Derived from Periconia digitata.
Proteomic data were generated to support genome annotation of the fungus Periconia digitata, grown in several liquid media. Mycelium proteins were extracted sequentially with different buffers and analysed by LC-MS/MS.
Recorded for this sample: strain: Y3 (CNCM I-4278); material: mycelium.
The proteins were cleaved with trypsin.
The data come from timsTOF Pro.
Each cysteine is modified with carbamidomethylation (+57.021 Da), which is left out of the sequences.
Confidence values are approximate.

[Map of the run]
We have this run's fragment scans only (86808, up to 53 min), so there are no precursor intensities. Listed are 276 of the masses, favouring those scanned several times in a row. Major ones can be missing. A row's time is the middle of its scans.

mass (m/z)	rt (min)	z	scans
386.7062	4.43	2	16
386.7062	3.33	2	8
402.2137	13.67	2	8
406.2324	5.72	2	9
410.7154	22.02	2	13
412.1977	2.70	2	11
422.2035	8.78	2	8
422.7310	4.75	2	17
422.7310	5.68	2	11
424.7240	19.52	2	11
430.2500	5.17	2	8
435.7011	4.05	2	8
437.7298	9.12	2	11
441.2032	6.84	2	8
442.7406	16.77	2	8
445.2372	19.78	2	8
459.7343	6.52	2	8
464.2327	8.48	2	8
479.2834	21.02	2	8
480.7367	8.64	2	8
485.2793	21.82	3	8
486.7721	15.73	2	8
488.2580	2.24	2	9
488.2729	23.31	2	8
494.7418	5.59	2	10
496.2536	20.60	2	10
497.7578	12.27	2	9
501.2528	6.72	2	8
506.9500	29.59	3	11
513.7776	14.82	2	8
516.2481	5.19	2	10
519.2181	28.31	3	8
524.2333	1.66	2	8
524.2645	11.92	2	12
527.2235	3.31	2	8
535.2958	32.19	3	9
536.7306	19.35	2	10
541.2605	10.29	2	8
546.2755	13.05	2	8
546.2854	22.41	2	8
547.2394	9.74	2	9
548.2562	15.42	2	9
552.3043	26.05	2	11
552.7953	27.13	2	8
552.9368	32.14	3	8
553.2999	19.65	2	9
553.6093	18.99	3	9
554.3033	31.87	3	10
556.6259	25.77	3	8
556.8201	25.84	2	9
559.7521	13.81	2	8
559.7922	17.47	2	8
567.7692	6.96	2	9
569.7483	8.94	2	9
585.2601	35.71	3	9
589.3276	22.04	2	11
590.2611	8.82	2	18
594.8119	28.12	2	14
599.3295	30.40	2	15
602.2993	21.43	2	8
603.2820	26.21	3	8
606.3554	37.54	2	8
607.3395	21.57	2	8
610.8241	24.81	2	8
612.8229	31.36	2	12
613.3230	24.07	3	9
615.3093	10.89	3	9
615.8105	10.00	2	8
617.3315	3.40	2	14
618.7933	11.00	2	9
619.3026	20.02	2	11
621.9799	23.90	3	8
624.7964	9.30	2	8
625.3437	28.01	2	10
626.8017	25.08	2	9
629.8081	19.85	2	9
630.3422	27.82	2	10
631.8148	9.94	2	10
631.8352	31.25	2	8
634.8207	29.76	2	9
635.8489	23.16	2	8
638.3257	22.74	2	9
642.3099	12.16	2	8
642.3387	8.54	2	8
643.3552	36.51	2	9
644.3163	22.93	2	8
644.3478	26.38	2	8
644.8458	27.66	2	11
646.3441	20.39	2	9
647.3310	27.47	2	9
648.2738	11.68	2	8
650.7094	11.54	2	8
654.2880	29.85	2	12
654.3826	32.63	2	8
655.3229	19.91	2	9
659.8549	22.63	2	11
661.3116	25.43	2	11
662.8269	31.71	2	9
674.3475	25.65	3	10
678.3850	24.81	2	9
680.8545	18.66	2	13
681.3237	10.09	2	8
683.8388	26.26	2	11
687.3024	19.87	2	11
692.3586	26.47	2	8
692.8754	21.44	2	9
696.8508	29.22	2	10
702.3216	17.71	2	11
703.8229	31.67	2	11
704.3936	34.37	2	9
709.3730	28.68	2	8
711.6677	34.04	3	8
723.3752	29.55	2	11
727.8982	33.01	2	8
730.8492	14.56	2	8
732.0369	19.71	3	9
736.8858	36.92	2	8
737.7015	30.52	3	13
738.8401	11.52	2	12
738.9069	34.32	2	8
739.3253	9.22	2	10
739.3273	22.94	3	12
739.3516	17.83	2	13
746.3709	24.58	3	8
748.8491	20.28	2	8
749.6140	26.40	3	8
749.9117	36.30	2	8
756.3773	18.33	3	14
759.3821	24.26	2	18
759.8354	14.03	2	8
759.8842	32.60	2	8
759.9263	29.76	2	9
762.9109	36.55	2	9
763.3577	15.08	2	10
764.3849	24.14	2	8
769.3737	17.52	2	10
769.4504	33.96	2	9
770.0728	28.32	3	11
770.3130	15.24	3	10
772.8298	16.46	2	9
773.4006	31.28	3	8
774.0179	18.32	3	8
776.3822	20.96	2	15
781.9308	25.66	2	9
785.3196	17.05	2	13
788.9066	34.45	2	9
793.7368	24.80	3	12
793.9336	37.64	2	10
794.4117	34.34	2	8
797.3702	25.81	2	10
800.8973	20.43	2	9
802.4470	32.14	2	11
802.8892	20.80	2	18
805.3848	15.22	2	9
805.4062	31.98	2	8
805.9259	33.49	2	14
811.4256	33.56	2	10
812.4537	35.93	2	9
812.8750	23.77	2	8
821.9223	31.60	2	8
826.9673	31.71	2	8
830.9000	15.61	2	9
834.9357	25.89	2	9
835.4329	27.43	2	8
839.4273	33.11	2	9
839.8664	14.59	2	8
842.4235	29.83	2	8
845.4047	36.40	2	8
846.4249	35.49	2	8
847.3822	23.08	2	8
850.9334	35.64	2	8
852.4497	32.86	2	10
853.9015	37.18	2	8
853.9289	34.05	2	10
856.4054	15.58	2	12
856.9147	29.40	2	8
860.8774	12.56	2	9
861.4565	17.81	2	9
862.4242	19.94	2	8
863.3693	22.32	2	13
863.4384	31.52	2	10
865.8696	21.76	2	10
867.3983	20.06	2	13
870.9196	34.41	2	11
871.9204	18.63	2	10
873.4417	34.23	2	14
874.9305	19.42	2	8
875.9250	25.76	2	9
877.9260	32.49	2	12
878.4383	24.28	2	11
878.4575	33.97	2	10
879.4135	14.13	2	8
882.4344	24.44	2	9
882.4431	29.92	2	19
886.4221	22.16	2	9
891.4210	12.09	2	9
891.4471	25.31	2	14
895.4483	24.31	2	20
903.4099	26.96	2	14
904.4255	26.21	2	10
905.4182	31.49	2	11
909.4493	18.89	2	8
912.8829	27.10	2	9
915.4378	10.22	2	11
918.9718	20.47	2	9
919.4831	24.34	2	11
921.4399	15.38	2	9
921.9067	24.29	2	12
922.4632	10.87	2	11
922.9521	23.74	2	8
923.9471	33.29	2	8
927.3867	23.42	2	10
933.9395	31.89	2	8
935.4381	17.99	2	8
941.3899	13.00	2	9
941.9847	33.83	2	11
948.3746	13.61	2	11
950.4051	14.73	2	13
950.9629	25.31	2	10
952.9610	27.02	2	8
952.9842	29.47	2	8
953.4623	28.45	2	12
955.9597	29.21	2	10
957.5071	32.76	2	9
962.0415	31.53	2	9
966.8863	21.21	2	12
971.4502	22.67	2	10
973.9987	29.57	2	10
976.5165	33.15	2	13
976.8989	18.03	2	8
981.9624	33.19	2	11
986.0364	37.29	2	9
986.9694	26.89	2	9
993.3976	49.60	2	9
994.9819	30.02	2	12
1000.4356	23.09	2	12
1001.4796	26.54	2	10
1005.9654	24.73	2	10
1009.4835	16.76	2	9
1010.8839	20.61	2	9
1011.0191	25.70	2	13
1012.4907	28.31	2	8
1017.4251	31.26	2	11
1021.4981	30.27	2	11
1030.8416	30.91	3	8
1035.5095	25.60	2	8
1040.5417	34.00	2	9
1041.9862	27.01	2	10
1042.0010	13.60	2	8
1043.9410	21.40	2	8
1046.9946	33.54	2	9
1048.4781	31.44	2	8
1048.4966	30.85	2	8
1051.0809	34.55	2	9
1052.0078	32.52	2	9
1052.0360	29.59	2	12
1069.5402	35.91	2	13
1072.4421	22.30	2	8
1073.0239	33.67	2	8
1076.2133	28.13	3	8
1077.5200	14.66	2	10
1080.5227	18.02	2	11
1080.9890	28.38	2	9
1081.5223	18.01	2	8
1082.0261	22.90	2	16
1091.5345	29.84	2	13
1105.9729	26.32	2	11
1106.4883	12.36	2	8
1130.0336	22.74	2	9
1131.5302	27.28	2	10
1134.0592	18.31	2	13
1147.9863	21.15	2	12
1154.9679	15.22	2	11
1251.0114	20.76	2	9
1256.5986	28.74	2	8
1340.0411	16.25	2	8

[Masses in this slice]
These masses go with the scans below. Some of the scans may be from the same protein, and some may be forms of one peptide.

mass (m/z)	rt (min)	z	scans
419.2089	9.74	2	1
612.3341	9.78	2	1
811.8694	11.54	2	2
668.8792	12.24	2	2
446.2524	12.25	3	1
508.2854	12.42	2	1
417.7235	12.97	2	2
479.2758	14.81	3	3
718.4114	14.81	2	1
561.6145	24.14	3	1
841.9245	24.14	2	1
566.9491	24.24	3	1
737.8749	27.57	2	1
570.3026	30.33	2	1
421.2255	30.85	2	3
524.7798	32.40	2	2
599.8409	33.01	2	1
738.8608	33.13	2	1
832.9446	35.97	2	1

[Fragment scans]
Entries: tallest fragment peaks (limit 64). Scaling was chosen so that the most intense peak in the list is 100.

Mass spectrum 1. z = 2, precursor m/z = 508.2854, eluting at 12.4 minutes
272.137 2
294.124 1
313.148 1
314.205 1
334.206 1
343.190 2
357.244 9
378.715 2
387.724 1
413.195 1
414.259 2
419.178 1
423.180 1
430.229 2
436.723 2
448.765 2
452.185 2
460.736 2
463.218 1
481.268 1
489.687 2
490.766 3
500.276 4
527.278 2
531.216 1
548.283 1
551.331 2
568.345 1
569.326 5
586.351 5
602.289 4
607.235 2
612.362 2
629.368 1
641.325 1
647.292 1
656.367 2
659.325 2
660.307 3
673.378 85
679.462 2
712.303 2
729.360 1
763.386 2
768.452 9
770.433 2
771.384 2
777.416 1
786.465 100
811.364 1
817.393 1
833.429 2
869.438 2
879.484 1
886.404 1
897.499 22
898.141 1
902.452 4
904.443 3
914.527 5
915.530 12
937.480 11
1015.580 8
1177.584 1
Peaks accounted for: 357.244: y3; 586.351: y5; 673.378: y6; 786.465: y7; 914.527: y8; 343.190: b3; 430.229: b4; 659.325: b6; 568.345: y5-H2O; 569.326: y5-NH3; 656.367: y6-NH3; 768.452: y7-H2O; 897.499: y8-NH3; 448.765: y8-H2O²⁺; 413.195: b4-NH3; 641.325: b6-H2O
Best candidate: TQISQTPLK 99%
From: Large ribosomal subunit protein uL3 (PDIGIT_LOCUS4578, A0A9W4XGY6)

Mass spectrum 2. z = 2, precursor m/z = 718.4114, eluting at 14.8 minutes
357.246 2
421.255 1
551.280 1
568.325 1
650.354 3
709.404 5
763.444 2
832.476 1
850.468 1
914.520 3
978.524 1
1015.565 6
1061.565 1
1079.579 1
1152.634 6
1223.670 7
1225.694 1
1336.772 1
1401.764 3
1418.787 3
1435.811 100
Against scan 1, this peptide measures about 420.25 Da heavier. Recurring here: that scan's y3 and y8. Shifted by that mass: scan 1's b3 to 763.444 (b7 here), b4 to 850.468 (b8 here), b6 to 1079.579 (b10 here).
Peaks accounted for: 357.246: y3; 914.520: y8; 1015.565: y9; 1152.634: y10; 1223.670: y11; 1336.772: y12; 421.255: b4; 650.354: b6; 763.444: b7; 850.468: b8; 978.524: b9; 1079.579: b10; 832.476: b8-H2O; 1061.565: b10-H2O; 709.404: p-H2O²⁺; 1435.811: p
Best candidate: VLAHTQISQTPLK 99%
From: Large ribosomal subunit protein uL3 (PDIGIT_LOCUS4578, A0A9W4XGY6)

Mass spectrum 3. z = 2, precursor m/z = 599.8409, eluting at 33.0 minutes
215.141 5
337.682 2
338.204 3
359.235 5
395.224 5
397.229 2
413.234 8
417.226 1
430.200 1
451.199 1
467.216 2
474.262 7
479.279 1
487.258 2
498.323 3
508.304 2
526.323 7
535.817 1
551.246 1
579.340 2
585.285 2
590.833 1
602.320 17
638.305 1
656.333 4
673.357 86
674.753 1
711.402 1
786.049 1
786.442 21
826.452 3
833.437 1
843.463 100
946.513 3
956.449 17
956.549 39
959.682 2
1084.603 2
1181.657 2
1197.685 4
Peaks accounted for: 359.235: y3; 474.262: y4; 602.320: y5; 673.357: y6; 786.442: y7; 843.463: y8; 956.549: y9; 413.234: b4; 526.323: b5; 585.285: y5-NH3; 656.333: y6-NH3; 338.204: b3-H2O; 395.224: b4-H2O; 508.304: b5-H2O; 579.340: b6-H2O; 215.141: a2; 498.323: a5; 590.833: p-H2O²⁺
Best candidate: ELLGIAQDLAR 99%
From: HECT-type E3 ubiquitin transferase (PDIGIT_LOCUS1525, A0A9W4XKK0)

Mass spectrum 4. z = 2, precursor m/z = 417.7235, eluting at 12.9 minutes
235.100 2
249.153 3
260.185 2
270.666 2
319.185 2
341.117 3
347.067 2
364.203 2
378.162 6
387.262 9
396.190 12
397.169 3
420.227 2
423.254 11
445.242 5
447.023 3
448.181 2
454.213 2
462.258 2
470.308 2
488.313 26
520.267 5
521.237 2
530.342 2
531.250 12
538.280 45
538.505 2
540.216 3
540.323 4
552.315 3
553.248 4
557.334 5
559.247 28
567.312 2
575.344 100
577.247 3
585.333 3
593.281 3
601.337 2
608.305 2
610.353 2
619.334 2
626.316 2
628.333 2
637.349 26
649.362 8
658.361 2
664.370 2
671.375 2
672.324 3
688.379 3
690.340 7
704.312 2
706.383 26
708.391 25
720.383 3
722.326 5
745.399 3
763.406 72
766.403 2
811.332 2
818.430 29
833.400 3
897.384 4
Peaks accounted for: 488.313: y4; 575.344: y5; 706.383: y6; 763.406: y7; 448.181: b5; 470.308: y4-H2O; 557.334: y5-H2O; 688.379: y6-H2O; 745.399: y7-H2O
Best candidate: AGMSTIVR 99%
From: Large ribosomal subunit protein uL3 (PDIGIT_LOCUS4578, A0A9W4XGY6)

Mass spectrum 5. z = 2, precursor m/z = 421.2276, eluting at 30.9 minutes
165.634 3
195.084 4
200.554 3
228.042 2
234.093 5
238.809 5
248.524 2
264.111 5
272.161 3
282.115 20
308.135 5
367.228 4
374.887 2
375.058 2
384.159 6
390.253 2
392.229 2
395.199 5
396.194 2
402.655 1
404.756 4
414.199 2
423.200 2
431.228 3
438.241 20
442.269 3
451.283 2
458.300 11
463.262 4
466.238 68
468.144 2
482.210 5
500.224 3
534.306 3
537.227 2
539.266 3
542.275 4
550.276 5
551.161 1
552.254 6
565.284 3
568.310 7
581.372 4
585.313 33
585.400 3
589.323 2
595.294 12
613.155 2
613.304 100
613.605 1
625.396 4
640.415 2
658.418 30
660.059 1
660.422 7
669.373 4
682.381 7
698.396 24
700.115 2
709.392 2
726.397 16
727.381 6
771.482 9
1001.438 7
Peaks accounted for: 195.084: b2; 282.115: b3; 395.199: b4; 466.238: b5; 613.304: b6; 726.397: b7; 264.111: b3-H2O; 595.294: b6-H2O; 438.241: a5; 698.396: a7
Best candidate: HGSLAFLP 95%
From: Large ribosomal subunit protein uL3 (PDIGIT_LOCUS4578, A0A9W4XGY6)

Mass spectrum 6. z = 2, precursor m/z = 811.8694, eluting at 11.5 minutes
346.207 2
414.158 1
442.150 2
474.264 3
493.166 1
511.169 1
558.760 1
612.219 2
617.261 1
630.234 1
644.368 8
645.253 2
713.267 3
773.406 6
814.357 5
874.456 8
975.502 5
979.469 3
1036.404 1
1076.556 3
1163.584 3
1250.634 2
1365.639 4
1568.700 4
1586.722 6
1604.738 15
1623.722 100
Peaks accounted for: 346.207: y3; 474.264: y5; 644.368: y7; 773.406: y8; 874.456: y9; 975.502: y10; 1076.556: y11; 1163.584: y12; 1365.639: y14; 1036.404: b10; 442.150: b4-H2O; 630.234: b6-H2O
Best candidate: EQDSSTTTEGLGAAQK 99%
From: HECT-type E3 ubiquitin transferase (PDIGIT_LOCUS1525, A0A9W4XKK0)

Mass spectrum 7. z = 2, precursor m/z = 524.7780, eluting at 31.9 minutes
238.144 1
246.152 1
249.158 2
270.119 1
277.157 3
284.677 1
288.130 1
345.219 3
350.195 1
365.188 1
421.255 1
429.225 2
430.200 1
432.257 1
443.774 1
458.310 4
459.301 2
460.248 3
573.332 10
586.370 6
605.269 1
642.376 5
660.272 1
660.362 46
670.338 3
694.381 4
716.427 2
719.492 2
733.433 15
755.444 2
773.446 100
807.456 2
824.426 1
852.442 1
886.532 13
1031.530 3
Peaks accounted for: 246.152: y2; 458.310: y4; 586.370: y5; 733.433: y6; 288.130: a2
Best candidate: EWFQVIAR 90%
From: HECT-type E3 ubiquitin transferase (PDIGIT_LOCUS1525, A0A9W4XKK0)
Probable co-eluting peptide: YLLSLDAVR [z=2] - 277.157: b2; 460.248: y4; 573.332: y5; 773.446: y7; 886.532: y8

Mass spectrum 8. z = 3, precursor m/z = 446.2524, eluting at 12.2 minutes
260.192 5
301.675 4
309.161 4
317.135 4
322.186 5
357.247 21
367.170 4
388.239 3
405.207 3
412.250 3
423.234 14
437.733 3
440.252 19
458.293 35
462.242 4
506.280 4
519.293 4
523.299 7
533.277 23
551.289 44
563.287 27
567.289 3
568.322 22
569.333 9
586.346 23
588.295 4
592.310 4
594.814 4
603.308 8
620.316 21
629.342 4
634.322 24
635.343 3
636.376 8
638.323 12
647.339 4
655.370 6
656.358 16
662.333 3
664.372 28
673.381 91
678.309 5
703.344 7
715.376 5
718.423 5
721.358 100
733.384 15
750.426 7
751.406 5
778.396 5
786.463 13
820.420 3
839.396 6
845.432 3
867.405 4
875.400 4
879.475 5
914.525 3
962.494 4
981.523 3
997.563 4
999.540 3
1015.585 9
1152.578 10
Relative to scan 2, the neutral mass is about 99.07 Da lighter. Shared peaks include that scan's y3, y8 and y9. Shifted by that mass: that scan's b4 to 322.186 (b3 here), b6 to 551.289 (b5 here), b7 to 664.372 (b6 here), b8 to 751.406 (b7 here).
Peaks accounted for: 260.192: y2; 357.247: y3; 458.293: y4; 586.346: y5; 673.381: y6; 786.463: y7; 914.525: y8; 1015.585: y9; 322.186: b3; 423.234: b4; 551.289: b5; 664.372: b6; 751.406: b7; 879.475: b8; 569.333: y5-NH3; 655.370: y6-H2O; 656.358: y6-NH3; 997.563: y9-H2O; 533.277: b5-H2O; 647.339: b6-NH3; 733.384: b7-H2O; 962.494: b9-H2O; 636.376: a6; 440.252: p-H2O³⁺; 367.170: int. HTQ
Best candidate: LAHTQISQTPLK 99%
From: Large ribosomal subunit protein uL3 (PDIGIT_LOCUS4578, A0A9W4XGY6)

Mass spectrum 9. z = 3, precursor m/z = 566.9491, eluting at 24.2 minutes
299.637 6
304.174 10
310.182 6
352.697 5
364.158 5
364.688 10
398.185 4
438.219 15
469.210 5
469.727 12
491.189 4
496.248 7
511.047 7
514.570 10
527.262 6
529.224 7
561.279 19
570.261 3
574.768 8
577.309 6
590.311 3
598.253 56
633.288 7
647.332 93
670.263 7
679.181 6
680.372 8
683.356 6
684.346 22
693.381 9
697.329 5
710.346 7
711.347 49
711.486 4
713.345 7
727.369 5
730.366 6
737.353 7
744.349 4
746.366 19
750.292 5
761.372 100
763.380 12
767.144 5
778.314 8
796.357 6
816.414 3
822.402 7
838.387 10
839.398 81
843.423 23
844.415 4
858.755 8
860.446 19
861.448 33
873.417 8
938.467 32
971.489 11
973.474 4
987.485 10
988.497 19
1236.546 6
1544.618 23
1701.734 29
Peaks accounted for: 590.311: y6; 647.332: y7; 761.372: y8; 860.446: y9; 988.497: y10; 598.253: b5; 299.637: b5²⁺; 711.347: b6; 839.398: b7; 938.467: b8; 744.349: y8-NH3; 843.423: y9-NH3; 971.489: y10-NH3; 737.353: y14-NH3²⁺; 304.174: b3-H2O; 574.768: b11-H2O²⁺; 1236.546: b12-NH3; 710.346: b14-H2O²⁺; 561.279: p-NH3³⁺; 398.185: int. HLM[Oxidation]
Best candidate: AHLM[Oxidation]EIQVNGGSIADK 90%
From: Large ribosomal subunit protein uL3 (PDIGIT_LOCUS4578, A0A9W4XGY6)

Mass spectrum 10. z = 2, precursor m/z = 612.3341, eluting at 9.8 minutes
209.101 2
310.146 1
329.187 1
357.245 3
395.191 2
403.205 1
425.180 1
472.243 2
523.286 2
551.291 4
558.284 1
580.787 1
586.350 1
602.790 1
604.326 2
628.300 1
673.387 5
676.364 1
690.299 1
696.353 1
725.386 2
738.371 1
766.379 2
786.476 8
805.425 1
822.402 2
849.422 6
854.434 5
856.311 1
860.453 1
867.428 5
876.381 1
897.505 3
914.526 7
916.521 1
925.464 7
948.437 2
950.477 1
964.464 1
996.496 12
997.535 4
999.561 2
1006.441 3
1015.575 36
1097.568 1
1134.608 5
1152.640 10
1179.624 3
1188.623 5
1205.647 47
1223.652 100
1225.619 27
Relative to scan 8, the neutral mass is about 113.08 Da lighter. Shared peaks include that scan's y3, y5, y6, y7, y8 and y9. Shifted by that mass: that scan's b3 to 209.101 (b2 here), b4 to 310.146 (b3 here), b6 to 551.291 (b5 here), b8 to 766.379 (b7 here).
Peaks accounted for: 357.245: y3; 586.350: y5; 673.387: y6; 786.476: y7; 914.526: y8; 1015.575: y9; 1152.640: y10; 209.101: b2; 310.146: b3; 551.291: b5; 766.379: b7; 867.428: b8; 897.505: y8-NH3; 1134.608: y10-H2O; 849.422: b8-H2O
Best candidate: AHTQISQTPLK 99%
From: Large ribosomal subunit protein uL3 (PDIGIT_LOCUS4578, A0A9W4XGY6)

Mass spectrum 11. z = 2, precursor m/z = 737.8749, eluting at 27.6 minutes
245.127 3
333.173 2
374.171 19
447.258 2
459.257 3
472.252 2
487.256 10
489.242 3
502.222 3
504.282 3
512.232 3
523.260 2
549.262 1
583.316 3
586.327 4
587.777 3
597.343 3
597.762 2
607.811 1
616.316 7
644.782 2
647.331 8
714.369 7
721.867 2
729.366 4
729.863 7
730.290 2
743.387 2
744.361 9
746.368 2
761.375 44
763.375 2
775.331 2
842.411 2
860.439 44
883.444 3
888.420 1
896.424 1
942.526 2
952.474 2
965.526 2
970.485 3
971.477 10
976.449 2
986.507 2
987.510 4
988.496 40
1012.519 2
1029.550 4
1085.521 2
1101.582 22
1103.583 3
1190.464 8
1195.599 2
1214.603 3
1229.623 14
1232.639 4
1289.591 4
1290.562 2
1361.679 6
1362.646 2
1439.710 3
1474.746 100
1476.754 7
Compared with scan 9, the neutral mass is about 224.09 Da lighter. Recurring here: scan 9's y7, y8, y9 and y10. Shifted by that mass: scan 9's b5 to 374.171 (b3 here), b6 to 487.256 (b4 here), b8 to 714.369 (b6 here).
Peaks accounted for: 333.173: y3; 647.331: y7; 761.375: y8; 860.439: y9; 988.496: y10; 1101.582: y11; 1361.679: y13; 245.127: b2; 374.171: b3; 487.256: b4; 714.369: b6; 970.485: y10-H2O; 971.477: y10-NH3; 1195.599: b12-H2O; 459.257: a4; 729.366: p-NH3²⁺; 1474.746: p; 729.863: p-NH3²⁺ iso1
Best candidate: LMEIQVNGGSIADK 99%
From: Large ribosomal subunit protein uL3 (PDIGIT_LOCUS4578, A0A9W4XGY6)

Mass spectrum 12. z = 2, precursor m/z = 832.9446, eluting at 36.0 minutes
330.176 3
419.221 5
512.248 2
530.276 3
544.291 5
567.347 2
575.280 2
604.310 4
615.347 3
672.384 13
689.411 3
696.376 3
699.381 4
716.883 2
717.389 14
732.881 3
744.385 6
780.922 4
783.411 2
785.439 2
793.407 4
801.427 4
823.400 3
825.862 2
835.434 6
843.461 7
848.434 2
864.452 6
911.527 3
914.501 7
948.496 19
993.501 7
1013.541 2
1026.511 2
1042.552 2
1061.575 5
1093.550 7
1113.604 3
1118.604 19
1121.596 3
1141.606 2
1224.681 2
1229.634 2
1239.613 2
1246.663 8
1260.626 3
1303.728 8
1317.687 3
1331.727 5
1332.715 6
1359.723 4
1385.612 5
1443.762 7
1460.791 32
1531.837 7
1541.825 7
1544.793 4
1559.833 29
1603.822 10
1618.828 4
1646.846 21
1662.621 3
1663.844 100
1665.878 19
Peaks accounted for: 544.291: y5; 672.384: y6; 801.427: y7; 948.496: y8; 1061.575: y9; 1118.604: y10; 1246.663: y11; 1317.687: y12; 732.881: y13²⁺; 783.411: y14²⁺; 419.221: b4; 604.310: b6; 717.389: b7; 864.452: b8; 993.501: b9; 1121.596: b10; 1331.727: b12; 1460.791: b13; 1559.833: b14; 1229.634: y11-NH3; 330.176: b3-H2O; 699.381: b7-H2O; 1443.762: b13-NH3; 1541.825: b14-H2O; 1303.728: a12; 1531.837: a14
Best candidate: VTFAQGLFEKPIEVS 99%
From: Large ribosomal subunit protein uL3 (PDIGIT_LOCUS4578, A0A9W4XGY6)

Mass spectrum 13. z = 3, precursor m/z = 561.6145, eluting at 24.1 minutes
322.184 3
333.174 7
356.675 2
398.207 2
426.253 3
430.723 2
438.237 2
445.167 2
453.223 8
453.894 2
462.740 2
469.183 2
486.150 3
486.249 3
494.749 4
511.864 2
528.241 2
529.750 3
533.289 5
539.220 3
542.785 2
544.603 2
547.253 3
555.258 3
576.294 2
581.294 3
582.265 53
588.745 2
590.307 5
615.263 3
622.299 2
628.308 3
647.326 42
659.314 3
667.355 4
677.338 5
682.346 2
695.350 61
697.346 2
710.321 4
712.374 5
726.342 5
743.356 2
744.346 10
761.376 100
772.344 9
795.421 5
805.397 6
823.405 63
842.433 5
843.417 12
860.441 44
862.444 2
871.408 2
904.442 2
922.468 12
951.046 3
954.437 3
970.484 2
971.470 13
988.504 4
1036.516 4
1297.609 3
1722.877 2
Compared with scan 9, the neutral mass is about 16.00 Da lighter. Recurring here: scan 9's y6, y7, y8, y9 and y10. Moved by the same mass: that scan's b6 to 695.350, b7 to 823.405, b8 to 922.468.
Peaks accounted for: 333.174: y3; 533.289: y5; 590.307: y6; 647.326: y7; 761.376: y8; 860.441: y9; 430.723: y9²⁺; 988.504: y10; 494.749: y10²⁺; 322.184: b3; 453.223: b4; 582.265: b5; 695.350: b6; 823.405: b7; 922.468: b8; 1036.516: b9; 743.356: y8-H2O; 744.346: y8-NH3; 842.433: y9-H2O; 843.417: y9-NH3; 970.484: y10-H2O; 971.470: y10-NH3; 542.785: y11-NH3²⁺; 677.338: b6-H2O; 805.397: b7-H2O; 667.355: a6
Best candidate: AHLMEIQVNGGSIADK 99%
From: Large ribosomal subunit protein uL3 (PDIGIT_LOCUS4578, A0A9W4XGY6)

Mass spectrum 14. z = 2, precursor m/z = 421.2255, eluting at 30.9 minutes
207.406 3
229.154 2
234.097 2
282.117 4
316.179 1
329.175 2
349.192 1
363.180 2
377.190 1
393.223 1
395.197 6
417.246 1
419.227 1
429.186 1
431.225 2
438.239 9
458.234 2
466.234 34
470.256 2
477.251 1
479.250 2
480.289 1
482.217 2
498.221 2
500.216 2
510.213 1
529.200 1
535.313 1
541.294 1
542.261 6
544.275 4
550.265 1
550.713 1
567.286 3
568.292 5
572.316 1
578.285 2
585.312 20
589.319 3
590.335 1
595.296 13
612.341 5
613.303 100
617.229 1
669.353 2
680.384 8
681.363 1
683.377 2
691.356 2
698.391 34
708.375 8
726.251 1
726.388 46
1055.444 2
Same precursor as scan 5 and at about the same time. Shared peaks include that scan's b3, b4, b5, b6 and b7.
Peaks accounted for: 229.154: y2; 282.117: b3; 395.197: b4; 466.234: b5; 613.303: b6; 726.388: b7; 377.190: b4-H2O; 595.296: b6-H2O; 708.375: b7-H2O; 438.239: a5; 585.312: a6; 698.391: a7; 419.227: int. SLAF
Best candidate: HGSLAFLP 98%
From: Large ribosomal subunit protein uL3 (PDIGIT_LOCUS4578, A0A9W4XGY6)

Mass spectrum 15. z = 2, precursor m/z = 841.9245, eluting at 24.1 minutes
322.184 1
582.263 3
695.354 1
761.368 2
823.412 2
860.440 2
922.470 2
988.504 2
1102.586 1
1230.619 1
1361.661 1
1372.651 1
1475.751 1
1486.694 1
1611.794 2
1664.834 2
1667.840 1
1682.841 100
The same neutral mass as scan 13, in a different charge state and at about the same time. Shared peaks include that scan's b3, b5, b6, b7, b8, y8, y9 and y10.
Peaks accounted for: 761.368: y8; 860.440: y9; 988.504: y10; 1230.619: y12; 1361.661: y13; 1611.794: y15; 322.184: b3; 582.263: b5; 695.354: b6; 823.412: b7; 922.470: b8; 1682.841: p
Best candidate: AHLMEIQVNGGSIADK 90%
From: Large ribosomal subunit protein uL3 (PDIGIT_LOCUS4578, A0A9W4XGY6)

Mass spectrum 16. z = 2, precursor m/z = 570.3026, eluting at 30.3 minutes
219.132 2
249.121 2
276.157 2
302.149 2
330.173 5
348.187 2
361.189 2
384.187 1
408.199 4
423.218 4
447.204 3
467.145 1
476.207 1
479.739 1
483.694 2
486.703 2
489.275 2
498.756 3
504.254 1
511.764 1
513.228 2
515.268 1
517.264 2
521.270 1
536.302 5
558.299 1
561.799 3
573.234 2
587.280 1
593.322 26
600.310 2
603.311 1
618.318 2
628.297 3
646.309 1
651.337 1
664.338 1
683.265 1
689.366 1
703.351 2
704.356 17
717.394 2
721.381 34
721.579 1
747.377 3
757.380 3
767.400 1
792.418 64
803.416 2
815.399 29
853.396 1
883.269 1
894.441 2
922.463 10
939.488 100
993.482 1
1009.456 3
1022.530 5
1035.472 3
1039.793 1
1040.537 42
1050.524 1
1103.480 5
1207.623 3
Relative to scan 12, this peptide measures about 525.28 Da lighter. Recurring here: scan 12's b7 and b9. Moved by the same mass: scan 12's y8 to 423.218 (y3 here), y9 to 536.302 (y4 here), y10 to 593.322 (y5 here), y11 to 721.381 (y6 here), y12 to 792.418 (y7 here).
Peaks accounted for: 276.157: y2; 423.218: y3; 536.302: y4; 593.322: y5; 721.381: y6; 361.189: y6²⁺; 792.418: y7; 939.488: y8; 1040.537: y9; 348.187: b3; 717.394: b7; 993.482: b9; 704.356: y6-NH3; 922.463: y8-NH3; 1022.530: y9-H2O; 511.764: y9-H2O²⁺; 330.173: b3-H2O; 587.280: b6-NH3; 561.799: p-NH3²⁺; 249.121: int. TF
Best candidate: VTFAQGLFEK 99%
From: Large ribosomal subunit protein uL3 (PDIGIT_LOCUS4578, A0A9W4XGY6)

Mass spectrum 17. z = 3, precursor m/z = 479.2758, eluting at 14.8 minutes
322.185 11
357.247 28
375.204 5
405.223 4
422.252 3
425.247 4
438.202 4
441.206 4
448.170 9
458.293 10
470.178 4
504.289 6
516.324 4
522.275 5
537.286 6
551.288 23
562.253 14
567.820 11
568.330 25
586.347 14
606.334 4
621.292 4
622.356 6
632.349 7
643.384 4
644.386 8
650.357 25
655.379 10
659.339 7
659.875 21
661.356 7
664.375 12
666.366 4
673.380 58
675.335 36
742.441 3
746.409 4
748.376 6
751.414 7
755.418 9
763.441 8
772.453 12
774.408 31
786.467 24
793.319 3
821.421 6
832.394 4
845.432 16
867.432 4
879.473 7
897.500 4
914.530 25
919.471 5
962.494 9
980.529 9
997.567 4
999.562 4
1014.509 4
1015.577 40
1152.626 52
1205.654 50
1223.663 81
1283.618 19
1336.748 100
The same neutral mass as scan 2, in a different charge state and at about the same time. The peaks in common include scan 2's b6, b7, y3, y8, y9, y10, y11 and y12.
Peaks accounted for: 357.247: y3; 458.293: y4; 586.347: y5; 673.380: y6; 786.467: y7; 914.530: y8; 1015.577: y9; 1152.626: y10; 1223.663: y11; 1336.748: y12; 650.357: b6; 763.441: b7; 655.379: y6-H2O; 897.500: y8-NH3; 997.567: y9-H2O; 1205.654: y11-H2O; 659.875: y12-H2O²⁺; 504.289: b5-H2O; 632.349: b6-H2O; 746.409: b7-NH3; 322.185: int. LAH
Best candidate: VLAHTQISQTPLK 99%
From: Large ribosomal subunit protein uL3 (PDIGIT_LOCUS4578, A0A9W4XGY6)

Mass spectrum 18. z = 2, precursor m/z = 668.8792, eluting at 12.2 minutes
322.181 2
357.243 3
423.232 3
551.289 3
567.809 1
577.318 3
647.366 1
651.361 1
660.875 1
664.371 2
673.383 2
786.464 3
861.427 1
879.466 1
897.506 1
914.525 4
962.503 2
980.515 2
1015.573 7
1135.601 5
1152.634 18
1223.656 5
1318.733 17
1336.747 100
The same neutral mass as scan 8, at another charge and at about the same time. Shared peaks include scan 8's b5, b6, b8, y3, y6, y7, y8 and y9.
Peaks accounted for: 357.243: y3; 673.383: y6; 786.464: y7; 914.525: y8; 1015.573: y9; 1152.634: y10; 1223.656: y11; 322.181: b3; 423.232: b4; 551.289: b5; 664.371: b6; 879.466: b8; 980.515: b9; 897.506: y8-NH3; 1135.601: y10-NH3; 567.809: y10-H2O²⁺; 962.503: b9-H2O; 1336.747: p
Best candidate: LAHTQISQTPLK 99%
From: Large ribosomal subunit protein uL3 (PDIGIT_LOCUS4578, A0A9W4XGY6)

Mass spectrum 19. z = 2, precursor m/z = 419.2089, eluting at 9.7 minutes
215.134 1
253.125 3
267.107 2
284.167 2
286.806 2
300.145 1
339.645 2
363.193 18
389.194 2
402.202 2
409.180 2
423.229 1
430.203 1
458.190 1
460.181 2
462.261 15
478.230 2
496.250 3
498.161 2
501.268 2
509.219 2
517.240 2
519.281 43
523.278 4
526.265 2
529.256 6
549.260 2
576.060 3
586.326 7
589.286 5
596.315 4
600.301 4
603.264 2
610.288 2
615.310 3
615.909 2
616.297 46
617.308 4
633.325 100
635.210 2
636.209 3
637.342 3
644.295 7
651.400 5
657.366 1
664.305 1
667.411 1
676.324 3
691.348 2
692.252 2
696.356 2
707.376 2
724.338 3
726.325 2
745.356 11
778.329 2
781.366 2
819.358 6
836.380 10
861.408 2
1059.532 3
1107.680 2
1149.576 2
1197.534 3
Peaks accounted for: 363.193: y3; 462.261: y4; 519.281: y5; 633.325: y6; 501.268: y5-H2O; 615.310: y6-H2O; 616.297: y6-NH3
Best candidate: GFNGVTSR 60%; or none of these 40%
From: Large ribosomal subunit protein uL3 (PDIGIT_LOCUS4578, A0A9W4XGY6), if the peptide is right

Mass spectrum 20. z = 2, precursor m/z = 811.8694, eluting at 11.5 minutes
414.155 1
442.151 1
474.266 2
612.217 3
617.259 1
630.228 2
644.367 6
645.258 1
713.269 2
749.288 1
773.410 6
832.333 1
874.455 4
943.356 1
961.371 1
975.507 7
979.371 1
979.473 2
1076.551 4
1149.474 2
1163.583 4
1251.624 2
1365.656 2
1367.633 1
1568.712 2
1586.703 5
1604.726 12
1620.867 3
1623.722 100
Same precursor as scan 6 and at about the same time. Shared peaks include that scan's y5, y7, y8, y9, y10, y11, y12 and y14.
Peaks accounted for: 474.266: y5; 644.367: y7; 773.410: y8; 874.455: y9; 975.507: y10; 1076.551: y11; 1163.583: y12; 1365.656: y14; 749.288: b7; 979.371: b9; 1149.474: b11; 442.151: b4-H2O; 630.228: b6-H2O; 832.333: b8-H2O; 961.371: b9-H2O
Best candidate: EQDSSTTTEGLGAAQK 99%
From: HECT-type E3 ubiquitin transferase (PDIGIT_LOCUS1525, A0A9W4XKK0)

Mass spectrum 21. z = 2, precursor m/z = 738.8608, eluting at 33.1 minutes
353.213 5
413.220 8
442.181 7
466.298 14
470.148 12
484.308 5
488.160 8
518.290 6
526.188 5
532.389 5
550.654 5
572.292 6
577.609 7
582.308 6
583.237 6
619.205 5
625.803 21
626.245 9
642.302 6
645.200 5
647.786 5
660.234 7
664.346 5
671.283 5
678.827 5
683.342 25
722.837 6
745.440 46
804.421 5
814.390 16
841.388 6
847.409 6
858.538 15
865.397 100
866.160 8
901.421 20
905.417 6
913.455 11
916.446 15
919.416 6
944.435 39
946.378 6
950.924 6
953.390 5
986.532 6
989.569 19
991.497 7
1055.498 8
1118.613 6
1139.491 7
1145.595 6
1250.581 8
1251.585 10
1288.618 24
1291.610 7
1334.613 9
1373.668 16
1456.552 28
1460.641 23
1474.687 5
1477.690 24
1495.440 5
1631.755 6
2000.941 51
Peaks accounted for: 745.440: y7; 858.538: y8; 989.569: y9; 1118.613: y10; 488.160: b4; 619.205: b5; 946.378: b8; 470.148: b4-H2O
Best candidate: EDNEMIDVIAVTK 90%
From: Large ribosomal subunit protein uL3 (PDIGIT_LOCUS4578, A0A9W4XGY6)

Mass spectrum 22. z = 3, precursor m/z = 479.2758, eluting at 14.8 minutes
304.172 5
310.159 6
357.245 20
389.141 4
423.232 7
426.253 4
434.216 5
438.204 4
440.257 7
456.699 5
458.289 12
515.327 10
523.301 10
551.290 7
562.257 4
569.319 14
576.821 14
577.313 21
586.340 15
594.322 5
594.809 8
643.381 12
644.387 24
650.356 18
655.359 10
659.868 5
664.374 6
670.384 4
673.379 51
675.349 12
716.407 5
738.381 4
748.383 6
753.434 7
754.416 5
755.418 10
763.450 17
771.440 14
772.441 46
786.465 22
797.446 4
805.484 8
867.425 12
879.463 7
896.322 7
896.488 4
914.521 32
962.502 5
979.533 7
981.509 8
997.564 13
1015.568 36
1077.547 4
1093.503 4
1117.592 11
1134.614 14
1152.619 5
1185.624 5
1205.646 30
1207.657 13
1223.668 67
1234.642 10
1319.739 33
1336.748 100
The same precursor as scan 17 and at about the same time. The peaks in common include that scan's y5, y6, y7, y8, y9, y10, y11 and y12.
Peaks accounted for: 357.245: y3; 458.289: y4; 586.340: y5; 673.379: y6; 786.465: y7; 914.521: y8; 1015.568: y9; 1152.619: y10; 576.821: y10²⁺; 1223.668: y11; 1336.748: y12; 650.356: b6; 763.450: b7; 569.319: y5-NH3; 655.359: y6-H2O; 997.564: y9-H2O; 1134.614: y10-H2O; 1205.646: y11-H2O; 1319.739: y12-NH3; 659.868: y12-H2O²⁺; 423.232: int. LAHT; 438.204: int. AHTQ
Best candidate: VLAHTQISQTPLK 99%
From: Large ribosomal subunit protein uL3 (PDIGIT_LOCUS4578, A0A9W4XGY6)

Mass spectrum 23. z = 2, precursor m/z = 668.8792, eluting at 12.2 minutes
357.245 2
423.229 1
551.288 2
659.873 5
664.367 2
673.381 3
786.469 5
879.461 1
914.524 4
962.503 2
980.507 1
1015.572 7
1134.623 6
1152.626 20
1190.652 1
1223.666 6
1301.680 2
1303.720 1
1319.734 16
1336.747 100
The same precursor as scan 18 and at about the same time. Recurring here: that scan's b9, y3, y6, y7, y8, y9, y10 and y11.
Peaks accounted for: 357.245: y3; 673.381: y6; 786.469: y7; 914.524: y8; 1015.572: y9; 1152.626: y10; 1223.666: y11; 423.229: b4; 551.288: b5; 664.367: b6; 879.461: b8; 980.507: b9; 1190.652: b11; 1134.623: y10-H2O; 962.503: b9-H2O; 659.873: p-H2O²⁺; 1336.747: p
Best candidate: LAHTQISQTPLK 99%
From: Large ribosomal subunit protein uL3 (PDIGIT_LOCUS4578, A0A9W4XGY6)

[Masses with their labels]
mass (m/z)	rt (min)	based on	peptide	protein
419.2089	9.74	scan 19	GFNGVTSR (uncertain)	Large ribosomal subunit protein uL3 (A0A9W4XGY6), if the peptide is right
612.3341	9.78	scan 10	AHTQISQTPLK	Large ribosomal subunit protein uL3 (A0A9W4XGY6)
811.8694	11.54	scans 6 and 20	EQDSSTTTEGLGAAQK	HECT-type E3 ubiquitin transferase (A0A9W4XKK0)
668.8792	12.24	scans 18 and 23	LAHTQISQTPLK	Large ribosomal subunit protein uL3 (A0A9W4XGY6)
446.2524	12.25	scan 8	LAHTQISQTPLK	Large ribosomal subunit protein uL3 (A0A9W4XGY6)
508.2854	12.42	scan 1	TQISQTPLK	Large ribosomal subunit protein uL3 (A0A9W4XGY6)
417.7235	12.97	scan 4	AGMSTIVR	Large ribosomal subunit protein uL3 (A0A9W4XGY6)
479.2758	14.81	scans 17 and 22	VLAHTQISQTPLK	Large ribosomal subunit protein uL3 (A0A9W4XGY6)
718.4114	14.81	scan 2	VLAHTQISQTPLK	Large ribosomal subunit protein uL3 (A0A9W4XGY6)
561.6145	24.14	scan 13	AHLMEIQVNGGSIADK	Large ribosomal subunit protein uL3 (A0A9W4XGY6)
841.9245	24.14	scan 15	AHLMEIQVNGGSIADK	Large ribosomal subunit protein uL3 (A0A9W4XGY6)
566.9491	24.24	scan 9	AHLM[Oxidation]EIQVNGGSIADK	Large ribosomal subunit protein uL3 (A0A9W4XGY6)
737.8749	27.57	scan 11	LMEIQVNGGSIADK	Large ribosomal subunit protein uL3 (A0A9W4XGY6)
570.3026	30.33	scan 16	VTFAQGLFEK	Large ribosomal subunit protein uL3 (A0A9W4XGY6)
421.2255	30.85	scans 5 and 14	HGSLAFLP	Large ribosomal subunit protein uL3 (A0A9W4XGY6)
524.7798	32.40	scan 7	EWFQVIAR	HECT-type E3 ubiquitin transferase (A0A9W4XKK0)
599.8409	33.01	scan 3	ELLGIAQDLAR	HECT-type E3 ubiquitin transferase (A0A9W4XKK0)
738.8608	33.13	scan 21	EDNEMIDVIAVTK	Large ribosomal subunit protein uL3 (A0A9W4XGY6)
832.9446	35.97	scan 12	VTFAQGLFEKPIEVS	Large ribosomal subunit protein uL3 (A0A9W4XGY6)

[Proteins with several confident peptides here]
- Scans 1, 2, 4, 5, 8, 9, 10, 11, 12, 13, 14, 15, 16, 17, 18, 21, 22 and 23: 11 peptides of Large ribosomal subunit protein uL3 (PDIGIT_LOCUS4578, A0A9W4XGY6). These scans cover residues 11-18, 51-58, 161-173, 177-207 and 211-223 of its 391 residues. Scan 19 may belong here too.
- Scans 3, 6, 7 and 20: 3 peptides of HECT-type E3 ubiquitin transferase (PDIGIT_LOCUS1525, A0A9W4XKK0). These scans cover residues 3372-3382, 3441-3456 and 3650-3657 of its 3959 residues.